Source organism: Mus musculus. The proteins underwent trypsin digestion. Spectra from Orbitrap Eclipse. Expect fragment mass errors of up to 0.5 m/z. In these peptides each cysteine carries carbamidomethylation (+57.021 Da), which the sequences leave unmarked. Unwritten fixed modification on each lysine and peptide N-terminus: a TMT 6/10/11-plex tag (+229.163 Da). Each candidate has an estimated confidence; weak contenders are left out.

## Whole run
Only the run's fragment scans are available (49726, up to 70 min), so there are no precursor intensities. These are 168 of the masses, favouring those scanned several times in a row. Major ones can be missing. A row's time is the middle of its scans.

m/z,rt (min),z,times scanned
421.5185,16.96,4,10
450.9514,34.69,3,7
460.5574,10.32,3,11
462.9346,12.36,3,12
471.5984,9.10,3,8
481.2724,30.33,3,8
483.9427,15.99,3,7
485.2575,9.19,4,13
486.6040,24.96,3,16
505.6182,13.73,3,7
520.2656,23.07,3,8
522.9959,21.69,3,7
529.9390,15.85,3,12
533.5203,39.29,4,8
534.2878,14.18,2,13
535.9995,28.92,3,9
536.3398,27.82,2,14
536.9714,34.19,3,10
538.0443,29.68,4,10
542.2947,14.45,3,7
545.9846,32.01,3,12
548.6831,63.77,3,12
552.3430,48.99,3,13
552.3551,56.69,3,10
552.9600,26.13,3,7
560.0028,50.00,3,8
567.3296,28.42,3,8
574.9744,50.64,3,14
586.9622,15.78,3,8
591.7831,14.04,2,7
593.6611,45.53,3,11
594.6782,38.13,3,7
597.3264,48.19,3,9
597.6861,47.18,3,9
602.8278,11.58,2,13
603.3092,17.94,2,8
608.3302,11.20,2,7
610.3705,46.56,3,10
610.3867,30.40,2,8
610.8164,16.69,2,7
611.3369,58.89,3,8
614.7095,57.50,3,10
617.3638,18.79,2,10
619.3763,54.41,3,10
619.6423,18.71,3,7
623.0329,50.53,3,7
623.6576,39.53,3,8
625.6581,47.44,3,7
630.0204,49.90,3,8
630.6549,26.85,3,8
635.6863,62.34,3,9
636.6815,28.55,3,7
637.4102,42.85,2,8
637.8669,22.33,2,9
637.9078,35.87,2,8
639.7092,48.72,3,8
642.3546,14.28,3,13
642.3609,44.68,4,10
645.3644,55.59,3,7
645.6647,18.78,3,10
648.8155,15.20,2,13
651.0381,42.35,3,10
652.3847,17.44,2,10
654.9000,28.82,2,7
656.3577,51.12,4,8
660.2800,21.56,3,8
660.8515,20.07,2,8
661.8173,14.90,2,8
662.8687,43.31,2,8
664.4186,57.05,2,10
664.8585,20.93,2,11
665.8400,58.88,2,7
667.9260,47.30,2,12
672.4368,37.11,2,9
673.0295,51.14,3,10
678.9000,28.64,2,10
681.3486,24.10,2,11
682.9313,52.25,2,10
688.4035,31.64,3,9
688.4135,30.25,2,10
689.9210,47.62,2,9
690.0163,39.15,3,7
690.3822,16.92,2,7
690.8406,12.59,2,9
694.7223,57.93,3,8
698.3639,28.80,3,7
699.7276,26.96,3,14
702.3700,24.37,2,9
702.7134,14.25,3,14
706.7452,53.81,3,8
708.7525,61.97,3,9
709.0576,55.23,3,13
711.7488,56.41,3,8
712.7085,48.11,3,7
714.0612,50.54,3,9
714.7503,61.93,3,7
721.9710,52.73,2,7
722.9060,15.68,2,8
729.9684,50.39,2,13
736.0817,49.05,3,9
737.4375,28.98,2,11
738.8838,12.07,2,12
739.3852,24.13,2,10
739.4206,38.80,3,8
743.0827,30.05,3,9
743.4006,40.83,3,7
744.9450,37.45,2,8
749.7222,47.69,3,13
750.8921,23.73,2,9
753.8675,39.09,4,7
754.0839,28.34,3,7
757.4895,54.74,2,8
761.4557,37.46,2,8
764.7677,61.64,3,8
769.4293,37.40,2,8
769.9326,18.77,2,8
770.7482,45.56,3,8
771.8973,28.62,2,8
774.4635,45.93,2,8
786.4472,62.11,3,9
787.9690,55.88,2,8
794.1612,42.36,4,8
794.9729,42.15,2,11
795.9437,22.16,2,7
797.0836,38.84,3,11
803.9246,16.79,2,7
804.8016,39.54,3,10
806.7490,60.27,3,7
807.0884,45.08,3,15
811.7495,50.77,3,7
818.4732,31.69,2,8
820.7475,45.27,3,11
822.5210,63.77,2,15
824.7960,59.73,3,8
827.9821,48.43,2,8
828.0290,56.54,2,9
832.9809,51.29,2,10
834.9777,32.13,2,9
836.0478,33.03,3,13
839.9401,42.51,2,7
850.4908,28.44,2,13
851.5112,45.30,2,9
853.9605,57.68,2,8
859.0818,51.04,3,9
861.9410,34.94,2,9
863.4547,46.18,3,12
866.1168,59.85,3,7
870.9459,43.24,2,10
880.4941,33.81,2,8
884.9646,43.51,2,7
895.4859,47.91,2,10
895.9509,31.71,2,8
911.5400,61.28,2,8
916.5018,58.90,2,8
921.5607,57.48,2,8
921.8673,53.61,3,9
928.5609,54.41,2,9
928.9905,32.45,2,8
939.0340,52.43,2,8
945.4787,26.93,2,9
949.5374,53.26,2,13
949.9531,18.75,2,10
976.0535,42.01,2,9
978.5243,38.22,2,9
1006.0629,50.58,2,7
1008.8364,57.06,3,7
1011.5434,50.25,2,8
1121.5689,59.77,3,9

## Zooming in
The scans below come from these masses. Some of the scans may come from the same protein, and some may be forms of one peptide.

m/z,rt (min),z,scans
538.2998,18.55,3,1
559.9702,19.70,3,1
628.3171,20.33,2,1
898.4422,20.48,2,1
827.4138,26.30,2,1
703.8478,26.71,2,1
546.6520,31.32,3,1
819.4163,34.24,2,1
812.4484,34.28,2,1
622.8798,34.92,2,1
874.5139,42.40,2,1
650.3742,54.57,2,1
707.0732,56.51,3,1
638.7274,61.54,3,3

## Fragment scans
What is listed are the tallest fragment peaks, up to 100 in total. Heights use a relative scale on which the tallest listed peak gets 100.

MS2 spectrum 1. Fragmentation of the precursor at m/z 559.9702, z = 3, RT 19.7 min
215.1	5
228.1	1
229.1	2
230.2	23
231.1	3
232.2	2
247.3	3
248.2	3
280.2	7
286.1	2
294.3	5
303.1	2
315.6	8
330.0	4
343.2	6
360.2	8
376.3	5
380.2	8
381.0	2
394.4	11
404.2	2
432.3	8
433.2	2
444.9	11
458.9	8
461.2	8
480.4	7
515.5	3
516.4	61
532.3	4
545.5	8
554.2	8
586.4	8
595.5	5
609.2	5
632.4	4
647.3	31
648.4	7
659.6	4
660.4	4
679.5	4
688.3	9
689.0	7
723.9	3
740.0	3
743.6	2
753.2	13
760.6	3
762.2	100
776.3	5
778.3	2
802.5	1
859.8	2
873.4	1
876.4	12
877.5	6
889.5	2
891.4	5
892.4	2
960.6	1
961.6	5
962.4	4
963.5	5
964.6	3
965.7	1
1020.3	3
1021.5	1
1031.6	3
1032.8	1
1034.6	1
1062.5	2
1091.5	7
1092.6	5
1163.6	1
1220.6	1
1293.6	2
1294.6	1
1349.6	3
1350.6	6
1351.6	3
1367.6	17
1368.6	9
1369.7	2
Annotated peaks: 762.2 -> y7+, 516.4 -> b5++, 647.3 -> y6+, 394.4 -> b3++, 688.3 -> b8++, 315.6 -> y6-NH3++ or y6-H2O++, 458.9 -> b4++, 461.2 -> y5+, 360.2 -> y4+, 1091.5 -> y10+, 648.4 -> y6+ iso1, 343.2 -> y4-NH3+, 891.4 -> y8+, 294.3 -> b1++, 215.1 -> y2-NH3+, 609.2 -> b6++, 1092.6 -> y10+ iso1, 723.9 -> b9++, 1020.3 -> y9+, 1031.6 -> b5+, 286.1 -> y3-NH3+, 303.1 -> y3+, 892.4 -> y8+ iso1, 1021.5 -> y9+ iso1
Match: KAEEDWTGAGR
Chance of being right: 99%
Other possibilities: none close
Protein: Cytochrome P450 4V2 (Cyp4v2, Q9DBW0)

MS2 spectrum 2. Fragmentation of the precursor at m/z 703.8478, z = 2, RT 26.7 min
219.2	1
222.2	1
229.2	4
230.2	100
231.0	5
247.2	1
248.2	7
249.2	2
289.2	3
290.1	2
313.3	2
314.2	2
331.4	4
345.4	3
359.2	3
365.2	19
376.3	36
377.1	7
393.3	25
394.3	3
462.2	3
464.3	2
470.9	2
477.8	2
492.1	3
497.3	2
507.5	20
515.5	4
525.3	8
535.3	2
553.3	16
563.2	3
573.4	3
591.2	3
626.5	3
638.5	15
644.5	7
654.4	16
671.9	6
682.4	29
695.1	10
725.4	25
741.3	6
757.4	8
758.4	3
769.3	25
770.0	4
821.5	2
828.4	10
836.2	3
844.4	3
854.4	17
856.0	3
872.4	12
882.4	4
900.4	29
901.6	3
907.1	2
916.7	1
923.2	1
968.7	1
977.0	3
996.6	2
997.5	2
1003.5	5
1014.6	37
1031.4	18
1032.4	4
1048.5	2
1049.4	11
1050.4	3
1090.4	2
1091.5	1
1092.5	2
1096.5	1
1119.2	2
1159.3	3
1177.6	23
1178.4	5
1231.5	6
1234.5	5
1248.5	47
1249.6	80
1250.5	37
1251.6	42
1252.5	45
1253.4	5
Annotated peaks: 1014.6 -> y6+, 376.3 -> y1+, 900.4 -> b5+, 682.4 -> b3+, 393.3 -> b1+, 769.3 -> b4+, 725.4 -> y4+, 507.5 -> y2+, 365.2 -> a1+, 1031.4 -> b6+, 854.4 -> y5+, 654.4 -> a3+, 553.3 -> b2+, 638.5 -> y3+, 695.1 -> precursor-H2O++, 525.3 -> a2+, 377.1 -> y1+ iso1, 741.3 -> a4+, 1003.5 -> a6+, 882.4 -> b5-H2O+, 1032.4 -> b6+ iso1, 901.6 -> b5+ iso1, 359.2 -> y1-NH3+, 394.3 -> b1+ iso1, 535.3 -> b2-H2O+
Match: YCESMMK
Chance of being right: 99%
Other possibilities: none close
Protein: Angiogenin-4 (Ang4, Q3TMQ6) (or a close relative)

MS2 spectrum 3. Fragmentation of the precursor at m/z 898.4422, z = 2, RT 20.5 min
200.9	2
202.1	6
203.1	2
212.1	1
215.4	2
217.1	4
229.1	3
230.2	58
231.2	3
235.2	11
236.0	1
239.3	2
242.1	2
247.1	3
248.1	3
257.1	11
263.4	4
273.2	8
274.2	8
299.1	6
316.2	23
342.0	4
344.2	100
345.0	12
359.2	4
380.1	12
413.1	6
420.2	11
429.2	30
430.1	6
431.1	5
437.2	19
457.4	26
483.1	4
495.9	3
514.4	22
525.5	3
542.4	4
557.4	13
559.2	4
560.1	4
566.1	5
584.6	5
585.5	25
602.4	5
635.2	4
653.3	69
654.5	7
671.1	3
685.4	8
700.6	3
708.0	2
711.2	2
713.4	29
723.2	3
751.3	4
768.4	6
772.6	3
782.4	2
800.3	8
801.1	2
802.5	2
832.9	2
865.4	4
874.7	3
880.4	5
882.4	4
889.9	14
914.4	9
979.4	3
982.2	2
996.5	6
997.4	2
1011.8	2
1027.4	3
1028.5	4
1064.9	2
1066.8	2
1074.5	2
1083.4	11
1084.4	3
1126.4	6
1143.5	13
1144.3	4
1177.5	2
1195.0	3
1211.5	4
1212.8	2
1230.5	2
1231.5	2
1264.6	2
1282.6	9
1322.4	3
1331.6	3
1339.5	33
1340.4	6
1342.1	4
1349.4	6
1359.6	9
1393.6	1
Annotated peaks: 344.2 -> b1+, 653.3 -> y5+, 1339.5 -> y12+, 429.2 -> a2+, 713.4 -> b5+, 457.4 -> b2+, 585.5 -> b4+, 316.2 -> a1+, 514.4 -> b3+, 437.2 -> y3+, 557.4 -> a4+, 1143.5 -> b9+, 420.2 -> y3-NH3+, 1083.4 -> y9+, 257.1 -> y2-NH3+, 914.4 -> b7+, 1282.6 -> y11+, 1359.6 -> b11+, 800.3 -> b6+, 274.2 -> y2+, 685.4 -> a5+, 1126.4 -> b9-NH3+, 768.4 -> y6+, 996.5 -> y8+, 1340.4 -> y12+ iso1, 882.4 -> y7+, 635.2 -> y5-H2O+, 1211.5 -> y10+, 1028.5 -> b8+, 751.3 -> y6-NH3+, 865.4 -> y7-NH3+, 979.4 -> y8-NH3+, 1084.4 -> y9+ iso1, 997.4 -> y8+ iso1, 801.1 -> b6+ iso1, 1264.6 -> y11-H2O+
Match: NIGAQSNNDSEYVR
Chance of being right: 99%
Other possibilities: none close
Protein: Cytochrome P450 4V2 (Cyp4v2, Q9DBW0)

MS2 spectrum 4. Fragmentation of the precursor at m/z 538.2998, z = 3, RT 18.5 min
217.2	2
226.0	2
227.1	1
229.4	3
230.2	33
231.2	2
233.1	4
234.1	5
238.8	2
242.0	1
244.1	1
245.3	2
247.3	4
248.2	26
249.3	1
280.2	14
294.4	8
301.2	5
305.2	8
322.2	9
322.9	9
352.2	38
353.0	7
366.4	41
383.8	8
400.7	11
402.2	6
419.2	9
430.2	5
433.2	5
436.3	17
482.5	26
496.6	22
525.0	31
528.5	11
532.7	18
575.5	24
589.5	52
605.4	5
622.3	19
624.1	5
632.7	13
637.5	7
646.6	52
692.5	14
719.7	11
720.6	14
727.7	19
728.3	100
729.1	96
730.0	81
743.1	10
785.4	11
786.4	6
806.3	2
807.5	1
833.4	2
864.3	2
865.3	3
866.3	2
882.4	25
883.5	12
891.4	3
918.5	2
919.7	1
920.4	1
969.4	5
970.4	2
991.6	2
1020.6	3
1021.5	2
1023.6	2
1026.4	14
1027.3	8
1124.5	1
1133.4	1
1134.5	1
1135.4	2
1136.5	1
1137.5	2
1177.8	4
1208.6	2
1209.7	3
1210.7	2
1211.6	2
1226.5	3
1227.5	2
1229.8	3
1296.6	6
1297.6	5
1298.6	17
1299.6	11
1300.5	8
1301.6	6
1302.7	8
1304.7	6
Annotated peaks: 646.6 -> b8++, 589.5 -> b7++, 366.4 -> b3++, 525.0 -> b6++, 882.4 -> y7+, 496.6 -> b5++, 622.3 -> y5+, 532.7 -> precursor-H2O+++, 436.3 -> y3+, 1026.4 -> y9+, 883.5 -> y7+ iso1, 719.7 -> b9++, 785.4 -> y6+, 322.9 -> b2++, 322.2 -> y2+, 419.2 -> y3-NH3+, 294.4 -> b1++, 1027.3 -> y9+ iso1, 305.2 -> y2-NH3+, 786.4 -> y6+ iso1, 969.4 -> y8+, 1177.8 -> b7+, 991.6 -> b5+, 970.4 -> y8+ iso1
Match: KGSPYGENFR
Chance of being right: 99%
Other possibilities: none close
Protein: Angiogenin-4 (Ang4, Q3TMQ6)

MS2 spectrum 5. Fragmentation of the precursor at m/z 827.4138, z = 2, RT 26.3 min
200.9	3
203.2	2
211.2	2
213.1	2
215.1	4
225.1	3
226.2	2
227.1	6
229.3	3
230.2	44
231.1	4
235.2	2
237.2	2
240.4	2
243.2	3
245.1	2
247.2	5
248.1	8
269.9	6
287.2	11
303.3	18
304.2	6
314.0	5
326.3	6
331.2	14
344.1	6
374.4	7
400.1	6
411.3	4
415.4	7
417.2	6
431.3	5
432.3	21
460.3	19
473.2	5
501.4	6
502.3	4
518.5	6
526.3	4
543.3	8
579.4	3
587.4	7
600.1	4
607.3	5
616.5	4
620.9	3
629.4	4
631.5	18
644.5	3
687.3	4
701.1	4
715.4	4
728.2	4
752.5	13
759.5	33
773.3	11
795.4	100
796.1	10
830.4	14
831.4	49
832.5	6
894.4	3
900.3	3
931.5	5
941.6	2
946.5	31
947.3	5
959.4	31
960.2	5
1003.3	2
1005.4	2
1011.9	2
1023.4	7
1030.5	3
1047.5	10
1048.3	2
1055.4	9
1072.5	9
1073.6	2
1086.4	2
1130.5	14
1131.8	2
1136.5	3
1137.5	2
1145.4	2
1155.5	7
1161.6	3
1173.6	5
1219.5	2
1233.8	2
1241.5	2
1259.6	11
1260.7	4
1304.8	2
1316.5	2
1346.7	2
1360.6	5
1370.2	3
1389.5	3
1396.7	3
Annotated peaks: 795.4 -> a5+, 831.4 -> y7+, 946.5 -> y8+, 432.3 -> a2+, 460.3 -> b2+, 303.3 -> a1+, 631.5 -> y5+, 331.2 -> b1+, 287.2 -> y2-NH3+, 1047.5 -> y9+, 1023.4 -> b7+, 832.5 -> y7+ iso1, 417.2 -> y3+, 607.3 -> b3+, 947.3 -> y8+ iso1, 894.4 -> b6+, 1136.5 -> b8+, 1005.4 -> b7-H2O+, 1137.5 -> b8+ iso1
Match: TEM(+15.99)TDAELTIER
Chance of being right: 99%
Other possibilities: none close
Protein: 17-beta-hydroxysteroid dehydrogenase type 6 (Hsd17b6, Q9R092)

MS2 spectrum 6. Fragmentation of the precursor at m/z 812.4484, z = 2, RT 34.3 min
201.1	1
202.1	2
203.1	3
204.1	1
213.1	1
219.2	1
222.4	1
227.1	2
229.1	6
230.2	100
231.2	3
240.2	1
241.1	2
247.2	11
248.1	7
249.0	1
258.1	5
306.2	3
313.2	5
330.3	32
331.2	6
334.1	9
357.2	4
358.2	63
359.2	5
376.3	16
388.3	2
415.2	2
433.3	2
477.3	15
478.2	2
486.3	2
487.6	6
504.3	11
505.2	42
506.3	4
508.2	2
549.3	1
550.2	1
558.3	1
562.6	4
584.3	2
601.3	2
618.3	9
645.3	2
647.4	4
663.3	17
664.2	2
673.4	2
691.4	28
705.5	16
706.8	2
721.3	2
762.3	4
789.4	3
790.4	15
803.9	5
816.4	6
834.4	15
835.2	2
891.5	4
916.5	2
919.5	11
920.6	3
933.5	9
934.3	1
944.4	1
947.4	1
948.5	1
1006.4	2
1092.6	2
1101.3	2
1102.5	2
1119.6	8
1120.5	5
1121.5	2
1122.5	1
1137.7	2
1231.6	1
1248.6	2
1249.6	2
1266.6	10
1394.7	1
Annotated peaks: 358.2 -> b1+, 505.2 -> b2+, 330.3 -> a1+, 691.4 -> b3+, 663.3 -> a3+, 376.3 -> y1+, 705.5 -> y4+, 790.4 -> b4+, 834.4 -> y5+, 477.3 -> a2+, 919.5 -> b5+, 504.3 -> y2+, 1266.6 -> y8+, 618.3 -> y3+, 933.5 -> y6+, 1119.6 -> y7+, 816.4 -> y5-H2O+, 1120.5 -> b7+, 891.5 -> a5+, 506.3 -> b2+ iso1, 920.6 -> b5+ iso1, 601.3 -> y3-NH3+, 1248.6 -> b8+, 486.3 -> y2-H2O+, 1006.4 -> b6+, 1121.5 -> b7+ iso1, 934.3 -> y6+ iso1
Match: QFWVESNQK
Chance of being right: 99%
Other possibilities: none close
Protein: Cytochrome P450 4V2 (Cyp4v2, Q9DBW0)

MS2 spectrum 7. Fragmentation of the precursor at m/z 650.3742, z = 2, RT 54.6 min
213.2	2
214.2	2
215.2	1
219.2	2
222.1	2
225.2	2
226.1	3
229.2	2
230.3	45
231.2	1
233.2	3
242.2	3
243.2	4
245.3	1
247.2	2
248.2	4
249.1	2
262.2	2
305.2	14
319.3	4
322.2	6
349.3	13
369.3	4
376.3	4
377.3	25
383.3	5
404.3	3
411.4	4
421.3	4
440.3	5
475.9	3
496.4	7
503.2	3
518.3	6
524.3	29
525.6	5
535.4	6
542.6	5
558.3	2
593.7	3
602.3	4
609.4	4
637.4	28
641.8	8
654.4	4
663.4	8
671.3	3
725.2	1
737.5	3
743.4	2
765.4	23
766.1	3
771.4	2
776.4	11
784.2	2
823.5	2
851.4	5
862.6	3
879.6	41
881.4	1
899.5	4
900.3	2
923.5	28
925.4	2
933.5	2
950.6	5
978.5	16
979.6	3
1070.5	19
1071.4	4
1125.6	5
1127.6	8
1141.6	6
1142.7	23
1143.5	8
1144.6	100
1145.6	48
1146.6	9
Annotated peaks: 879.6 -> b5+, 524.3 -> b2+, 923.5 -> y7+, 637.4 -> b3+, 377.3 -> b1+, 765.4 -> b4+, 978.5 -> b6+, 305.2 -> y2-NH3+, 349.3 -> a1+, 776.4 -> y6+, 663.4 -> y5+, 496.4 -> a2+, 535.4 -> y4+, 518.3 -> y4-NH3+, 322.2 -> y2+, 1125.6 -> b7+, 950.6 -> a6+, 421.3 -> y3+, 609.4 -> a3+, 737.5 -> a4+, 979.6 -> b6+ iso1, 404.3 -> y3-NH3+
Match: FFIQNVFR
Chance of being right: 99%
Other possibilities: none close
Protein: Isoleucine--tRNA ligase, cytoplasmic (Iars1, Q8BU30)

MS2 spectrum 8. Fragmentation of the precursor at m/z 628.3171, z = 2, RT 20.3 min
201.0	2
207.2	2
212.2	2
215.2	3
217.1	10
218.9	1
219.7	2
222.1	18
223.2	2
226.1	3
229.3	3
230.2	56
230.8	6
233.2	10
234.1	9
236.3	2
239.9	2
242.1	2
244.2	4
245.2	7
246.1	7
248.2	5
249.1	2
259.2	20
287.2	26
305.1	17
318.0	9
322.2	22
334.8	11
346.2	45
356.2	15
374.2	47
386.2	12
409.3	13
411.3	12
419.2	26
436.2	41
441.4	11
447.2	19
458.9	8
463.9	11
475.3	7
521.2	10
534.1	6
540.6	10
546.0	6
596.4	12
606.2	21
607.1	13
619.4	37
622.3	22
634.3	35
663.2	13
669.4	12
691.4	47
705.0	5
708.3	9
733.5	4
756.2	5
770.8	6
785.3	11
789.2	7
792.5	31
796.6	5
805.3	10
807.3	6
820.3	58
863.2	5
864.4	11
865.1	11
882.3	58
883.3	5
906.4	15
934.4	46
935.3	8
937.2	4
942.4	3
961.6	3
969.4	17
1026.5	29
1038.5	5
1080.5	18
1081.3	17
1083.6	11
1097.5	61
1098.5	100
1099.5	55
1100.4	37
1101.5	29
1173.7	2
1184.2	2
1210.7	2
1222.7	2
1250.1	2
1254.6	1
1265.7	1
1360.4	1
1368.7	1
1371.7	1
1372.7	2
Compared with scan 4, the neutral mass is about 357.26 Da lighter. The peaks in common include that scan's y2+, y3+, y5+, y6+, y7+ and y8+. Moved by the same mass: scan 4's b5+ to 634.3 (b4+ here), b7+ to 820.3 (b6+ here).
Annotated peaks: 882.3 -> y7+, 820.3 -> b6+, 691.4 -> b5+, 374.2 -> b2+, 934.4 -> b7+, 346.2 -> a2+, 436.2 -> y3+, 619.4 -> precursor-H2O++, 634.3 -> b4+, 419.2 -> y3-NH3+, 287.2 -> b1+, 322.2 -> y2+, 622.3 -> y5+, 259.2 -> a1+, 305.1 -> y2-NH3+, 969.4 -> y8+, 356.2 -> b2-H2O+, 906.4 -> a7+, 785.3 -> y6+, 864.4 -> y7-H2O+, 935.3 -> b7+ iso1, 883.3 -> y7+ iso1
Match: GSPYGENFR
Chance of being right: 99%
Other possibilities: none close
Protein: Angiogenin-4 (Ang4, Q3TMQ6)

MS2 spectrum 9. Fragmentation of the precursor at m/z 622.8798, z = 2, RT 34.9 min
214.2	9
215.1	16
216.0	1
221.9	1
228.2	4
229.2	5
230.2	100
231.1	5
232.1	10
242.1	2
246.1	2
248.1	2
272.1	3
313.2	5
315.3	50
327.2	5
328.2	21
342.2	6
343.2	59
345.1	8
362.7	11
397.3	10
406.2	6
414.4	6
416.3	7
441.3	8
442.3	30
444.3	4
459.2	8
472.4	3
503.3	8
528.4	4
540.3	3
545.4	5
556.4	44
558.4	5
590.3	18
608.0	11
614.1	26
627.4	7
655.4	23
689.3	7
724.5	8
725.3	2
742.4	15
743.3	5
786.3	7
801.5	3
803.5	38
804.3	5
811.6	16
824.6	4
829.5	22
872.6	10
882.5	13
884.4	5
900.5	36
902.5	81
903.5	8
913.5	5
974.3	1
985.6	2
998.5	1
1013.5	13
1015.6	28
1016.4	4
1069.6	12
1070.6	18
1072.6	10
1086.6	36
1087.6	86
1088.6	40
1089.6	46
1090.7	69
Annotated peaks: 902.5 -> y9+, 343.2 -> b1+, 315.3 -> a1+, 556.4 -> b3+, 803.5 -> y8+, 900.5 -> b7+, 442.3 -> b2+, 614.1 -> precursor-H2O++, 655.4 -> b4+, 829.5 -> b6+, 328.2 -> y3-NH3+, 1070.6 -> b9+, 590.3 -> y6+, 215.1 -> y2-NH3+, 742.4 -> b5+, 882.5 -> b7-H2O+, 1013.5 -> b8+, 232.1 -> y2+, 214.2 -> y2-H2O+, 903.5 -> y9+ iso1, 503.3 -> y5+, 724.5 -> b5-H2O+, 627.4 -> a4+, 689.3 -> y7+, 416.3 -> y4+, 786.3 -> y8-NH3+, 414.4 -> a2+, 327.2 -> y3-H2O+, 743.3 -> b5+ iso1, 804.3 -> y8+ iso1, 884.4 -> y9-H2O+, 528.4 -> a3+, 801.5 -> a6+
Match: IVNVSSALGR
Chance of being right: 99%
Other possibilities: none close
Protein: 17-beta-hydroxysteroid dehydrogenase type 6 (Hsd17b6, Q9R092)

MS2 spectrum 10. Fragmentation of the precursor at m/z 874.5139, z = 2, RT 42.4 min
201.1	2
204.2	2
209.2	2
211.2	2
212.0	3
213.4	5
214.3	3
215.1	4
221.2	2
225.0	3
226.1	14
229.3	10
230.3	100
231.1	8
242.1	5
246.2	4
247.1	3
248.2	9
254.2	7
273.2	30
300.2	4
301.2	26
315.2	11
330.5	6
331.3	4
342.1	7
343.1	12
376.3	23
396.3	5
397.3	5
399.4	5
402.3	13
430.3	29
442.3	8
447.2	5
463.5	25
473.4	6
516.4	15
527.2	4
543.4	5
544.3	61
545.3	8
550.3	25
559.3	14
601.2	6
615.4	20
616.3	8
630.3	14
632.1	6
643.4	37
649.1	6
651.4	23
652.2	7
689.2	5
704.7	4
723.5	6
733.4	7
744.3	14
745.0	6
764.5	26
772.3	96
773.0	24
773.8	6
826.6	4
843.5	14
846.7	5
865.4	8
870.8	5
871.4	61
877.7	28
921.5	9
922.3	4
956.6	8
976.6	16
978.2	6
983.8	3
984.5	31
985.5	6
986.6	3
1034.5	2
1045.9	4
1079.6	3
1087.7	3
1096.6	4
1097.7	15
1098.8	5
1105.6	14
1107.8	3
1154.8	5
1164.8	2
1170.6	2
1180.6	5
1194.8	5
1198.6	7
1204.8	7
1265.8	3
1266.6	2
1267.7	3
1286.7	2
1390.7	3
Annotated peaks: 772.3 -> b5+, 544.3 -> b3+, 871.4 -> b6+, 643.4 -> b4+, 984.5 -> b7+, 273.2 -> a1+, 430.3 -> b2+, 877.7 -> y6+, 301.2 -> b1+, 764.5 -> y5+, 550.3 -> y3+, 376.3 -> y1+, 651.4 -> y4+, 615.4 -> a4+, 976.6 -> y7+, 1097.7 -> b8+, 516.4 -> a3+, 744.3 -> a5+, 843.5 -> a6+, 1105.6 -> y8+, 402.3 -> a2+, 545.3 -> b3+ iso1, 956.6 -> a7+, 652.2 -> y4+ iso1, 1204.8 -> y9+, 985.5 -> b7+ iso1, 1098.8 -> b8+ iso1, 527.2 -> b3-NH3+, 1079.6 -> b8-H2O+, 1267.7 -> b10-H2O+, 1087.7 -> y8-H2O+
Match: AENVEVILTSSK
Chance of being right: 99%
Other possibilities: none close
Protein: Cytochrome P450 4V2 (Cyp4v2, Q9DBW0)

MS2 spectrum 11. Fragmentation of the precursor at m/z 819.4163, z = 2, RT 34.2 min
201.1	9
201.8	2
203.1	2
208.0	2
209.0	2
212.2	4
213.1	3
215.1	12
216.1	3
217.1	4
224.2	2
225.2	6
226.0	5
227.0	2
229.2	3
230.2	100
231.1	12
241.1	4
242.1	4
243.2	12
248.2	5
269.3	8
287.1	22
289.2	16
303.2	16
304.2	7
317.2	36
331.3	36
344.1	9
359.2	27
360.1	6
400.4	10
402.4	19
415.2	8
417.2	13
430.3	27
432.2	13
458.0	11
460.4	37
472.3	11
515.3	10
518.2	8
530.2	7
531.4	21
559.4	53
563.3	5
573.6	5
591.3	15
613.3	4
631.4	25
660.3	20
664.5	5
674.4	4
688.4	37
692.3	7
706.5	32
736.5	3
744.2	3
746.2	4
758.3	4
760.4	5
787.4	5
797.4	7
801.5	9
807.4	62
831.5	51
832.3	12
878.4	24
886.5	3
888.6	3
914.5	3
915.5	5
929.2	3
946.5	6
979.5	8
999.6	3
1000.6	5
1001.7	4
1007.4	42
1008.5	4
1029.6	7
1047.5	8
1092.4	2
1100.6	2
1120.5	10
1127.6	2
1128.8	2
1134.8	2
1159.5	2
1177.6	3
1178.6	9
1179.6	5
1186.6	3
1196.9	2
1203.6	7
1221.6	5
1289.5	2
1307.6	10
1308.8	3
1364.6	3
Compared with scan 5, this peptide measures about 16.00 Da lighter. Shared peaks include scan 5's b1+, b2+, y3+, y5+, y7+, y8+ and y9+. Shifted by that mass: that scan's b3+ to 591.3, b6+ to 878.4, b7+ to 1007.4, b8+ to 1120.5.
Annotated peaks: 807.4 -> b5+, 831.5 -> y7+, 1007.4 -> b7+, 460.4 -> b2+, 331.3 -> b1+, 631.4 -> y5+, 878.4 -> b6+, 287.1 -> y2-NH3+, 303.2 -> a1+, 591.3 -> b3+, 432.2 -> a2+, 417.2 -> y3+, 832.3 -> y7+ iso1, 515.3 -> y9-H2O++, 1307.6 -> y11+, 1120.5 -> b8+, 1178.6 -> y10+, 518.2 -> y4+, 979.5 -> a7+, 1047.5 -> y9+, 1029.6 -> y9-H2O+, 692.3 -> b4+, 1203.6 -> b9-H2O+, 946.5 -> y8+, 1221.6 -> b9+, 760.4 -> y6+, 563.3 -> a3+, 1179.6 -> y10+ iso1, 613.3 -> y5-H2O+, 1008.5 -> b7+ iso1, 674.4 -> b4-H2O+, 1308.8 -> y11+ iso1
Match: TEMTDAELTIER
Chance of being right: 99%
Other possibilities: none close
Protein: 17-beta-hydroxysteroid dehydrogenase type 6 (Hsd17b6, Q9R092)

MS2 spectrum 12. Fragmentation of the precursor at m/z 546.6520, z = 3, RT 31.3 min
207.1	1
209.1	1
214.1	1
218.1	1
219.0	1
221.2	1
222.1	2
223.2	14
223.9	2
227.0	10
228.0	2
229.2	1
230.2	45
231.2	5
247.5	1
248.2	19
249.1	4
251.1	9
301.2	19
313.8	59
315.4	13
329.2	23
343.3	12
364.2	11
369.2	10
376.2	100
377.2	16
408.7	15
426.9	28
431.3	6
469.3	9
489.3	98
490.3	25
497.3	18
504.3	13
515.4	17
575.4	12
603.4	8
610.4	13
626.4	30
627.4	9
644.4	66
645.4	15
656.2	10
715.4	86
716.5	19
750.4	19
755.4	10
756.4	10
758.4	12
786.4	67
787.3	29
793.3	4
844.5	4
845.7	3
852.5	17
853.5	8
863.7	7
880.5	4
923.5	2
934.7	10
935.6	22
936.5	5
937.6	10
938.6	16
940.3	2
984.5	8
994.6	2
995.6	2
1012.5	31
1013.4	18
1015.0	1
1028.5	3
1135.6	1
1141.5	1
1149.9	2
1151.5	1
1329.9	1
Annotated peaks: 376.2 -> y1+, 489.3 -> y2+, 715.4 -> b4+, 786.4 -> b5+, 644.4 -> b3+, 313.8 -> y3++, 1012.5 -> b7+, 626.4 -> y3+, 787.3 -> b5+ iso1, 426.9 -> y5++, 490.3 -> y2+ iso1, 329.2 -> b1+, 716.5 -> b4+ iso1, 301.2 -> a1+, 1013.4 -> b7+ iso1, 497.3 -> b2-H2O+, 852.5 -> y5+, 515.4 -> b2+, 377.2 -> y1+ iso1, 645.4 -> b3+ iso1, 575.4 -> b8++, 755.4 -> y4+, 627.4 -> y3+ iso1, 853.5 -> y5+ iso1, 923.5 -> y6+, 994.6 -> y7+
Match: VWEAAPEHIK
Chance of being right: 99%
Other possibilities: none close
Protein: 17-beta-hydroxysteroid dehydrogenase type 6 (Hsd17b6, Q9R092)

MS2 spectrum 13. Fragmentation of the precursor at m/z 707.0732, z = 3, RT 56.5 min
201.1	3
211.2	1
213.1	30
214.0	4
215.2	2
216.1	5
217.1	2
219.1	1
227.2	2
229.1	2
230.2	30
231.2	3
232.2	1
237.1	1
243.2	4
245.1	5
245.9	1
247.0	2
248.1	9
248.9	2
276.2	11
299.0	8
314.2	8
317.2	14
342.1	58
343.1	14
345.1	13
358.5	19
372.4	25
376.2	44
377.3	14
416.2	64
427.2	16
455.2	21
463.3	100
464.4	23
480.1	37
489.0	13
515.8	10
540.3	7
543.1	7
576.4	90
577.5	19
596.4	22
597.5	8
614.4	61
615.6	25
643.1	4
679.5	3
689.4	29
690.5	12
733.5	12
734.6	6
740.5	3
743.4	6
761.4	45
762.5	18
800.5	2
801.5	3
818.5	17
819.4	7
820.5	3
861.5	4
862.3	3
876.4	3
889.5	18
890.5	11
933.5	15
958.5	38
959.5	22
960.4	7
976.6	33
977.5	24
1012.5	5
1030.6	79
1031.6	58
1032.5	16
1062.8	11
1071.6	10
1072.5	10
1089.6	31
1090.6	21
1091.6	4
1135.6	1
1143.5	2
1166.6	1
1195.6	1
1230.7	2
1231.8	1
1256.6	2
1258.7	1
Annotated peaks: 463.3 -> y2+, 576.4 -> y3+, 1030.6 -> y7+, 416.2 -> b2+, 614.4 -> b4+, 1031.6 -> y7+ iso1, 761.4 -> b5+, 376.2 -> y1+, 958.5 -> b7-H2O+, 480.1 -> b7-H2O++, 976.6 -> b7+, 1089.6 -> b8+, 689.4 -> y4+, 615.6 -> b4+ iso1, 977.5 -> b7+ iso1, 464.4 -> y2+ iso1, 959.5 -> b7-H2O+ iso1, 596.4 -> b4-H2O+, 1090.6 -> b8+ iso1, 577.5 -> y3+ iso1, 889.5 -> b6+, 762.5 -> b5+ iso1, 818.5 -> y5+, 933.5 -> y6+, 317.2 -> b1+, 377.3 -> y1+ iso1, 489.0 -> b7++, 690.5 -> y4+ iso1, 890.5 -> b6+ iso1, 515.8 -> y7++, 1071.6 -> b8-H2O+, 597.5 -> b4-H2O+ iso1, 819.4 -> y5+ iso1, 743.4 -> b5-H2O+, 861.5 -> a6+, 801.5 -> y5-NH3+, 800.5 -> y5-H2O+, 1230.7 -> y9+, 1231.8 -> y9+ iso1
Match: SVPTFQSLPDEILSK
Chance of being right: 99%
Other possibilities: none close
Protein: cGMP-dependent protein kinase 1 (Prkg1, P0C605)

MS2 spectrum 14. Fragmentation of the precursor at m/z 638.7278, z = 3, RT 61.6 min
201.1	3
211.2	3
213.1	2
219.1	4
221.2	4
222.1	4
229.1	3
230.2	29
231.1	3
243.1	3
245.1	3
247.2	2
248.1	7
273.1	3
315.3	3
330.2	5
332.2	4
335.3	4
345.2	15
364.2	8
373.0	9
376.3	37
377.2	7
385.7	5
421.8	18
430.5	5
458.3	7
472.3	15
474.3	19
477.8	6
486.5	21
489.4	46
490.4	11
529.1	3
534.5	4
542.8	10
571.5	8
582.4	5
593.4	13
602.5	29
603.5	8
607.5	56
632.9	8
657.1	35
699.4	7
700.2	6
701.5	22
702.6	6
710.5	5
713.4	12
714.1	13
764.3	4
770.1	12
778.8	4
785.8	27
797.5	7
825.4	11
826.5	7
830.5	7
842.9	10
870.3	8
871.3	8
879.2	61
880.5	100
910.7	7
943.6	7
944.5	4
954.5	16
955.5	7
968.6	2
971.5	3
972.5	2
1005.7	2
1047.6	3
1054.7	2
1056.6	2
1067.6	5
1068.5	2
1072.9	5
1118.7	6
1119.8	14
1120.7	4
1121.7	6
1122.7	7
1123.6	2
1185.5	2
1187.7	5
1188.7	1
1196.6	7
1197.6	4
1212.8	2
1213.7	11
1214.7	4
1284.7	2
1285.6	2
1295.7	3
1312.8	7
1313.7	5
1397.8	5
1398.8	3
Annotated peaks: 880.5 -> b6+, 607.5 -> b9++, 489.4 -> y2+, 376.3 -> y1+, 657.1 -> b10++, 602.5 -> y3+, 701.5 -> y4+, 472.3 -> y2-NH3+, 770.1 -> b12++, 713.4 -> b11++, 1213.7 -> b9+, 490.4 -> y2+ iso1, 632.9 -> precursor-H2O+++, 603.5 -> y3+ iso1, 377.2 -> y1+ iso1, 1312.8 -> b10+, 1196.6 -> b9-NH3+, 702.6 -> y4+ iso1, 1313.7 -> b10+ iso1, 1214.7 -> b9+ iso1, 1197.6 -> b9-NH3+ iso1, 1295.7 -> b10-NH3+
Match: SRPGRPADFVLLK
Chance of being right: 60%
Other possibilities: none close

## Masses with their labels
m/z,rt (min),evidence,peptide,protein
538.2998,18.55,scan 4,KGSPYGENFR,Ang4
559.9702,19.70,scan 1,KAEEDWTGAGR,Cyp4v2
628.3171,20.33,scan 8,GSPYGENFR,Ang4
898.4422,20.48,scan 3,NIGAQSNNDSEYVR,Cyp4v2
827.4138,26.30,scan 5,TEM(+15.99)TDAELTIER,Hsd17b6
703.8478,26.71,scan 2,YCESMMK,Ang4 (or a close relative)
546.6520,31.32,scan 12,VWEAAPEHIK,Hsd17b6
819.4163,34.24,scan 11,TEMTDAELTIER,Hsd17b6
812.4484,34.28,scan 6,QFWVESNQK,Cyp4v2
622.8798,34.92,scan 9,IVNVSSALGR,Hsd17b6
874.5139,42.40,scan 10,AENVEVILTSSK,Cyp4v2
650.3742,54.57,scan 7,FFIQNVFR,Iars1
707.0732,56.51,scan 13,SVPTFQSLPDEILSK,Prkg1
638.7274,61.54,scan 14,SRPGRPADFVLLK (uncertain),-

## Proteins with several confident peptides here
- Scans 1, 3, 6 and 10: 4 peptides of Cytochrome P450 4V2 (Cyp4v2, Q9DBW0). These scans cover residues 105-116, 208-221, 277-287 and 487-495 of its 525 residues.
- Scans 2, 4 and 8: 3 peptides of Angiogenin-4 (Ang4, Q3TMQ6). These scans cover residues 48-54 and 83-92 of its 144 residues. 1 of the peptides could also come from a close relative.
- Scans 5, 9, 11 and 12: 3 peptides of 17-beta-hydroxysteroid dehydrogenase type 6 (Hsd17b6, Q9R092). These scans cover residues 159-168, 211-222 and 226-235 of its 317 residues.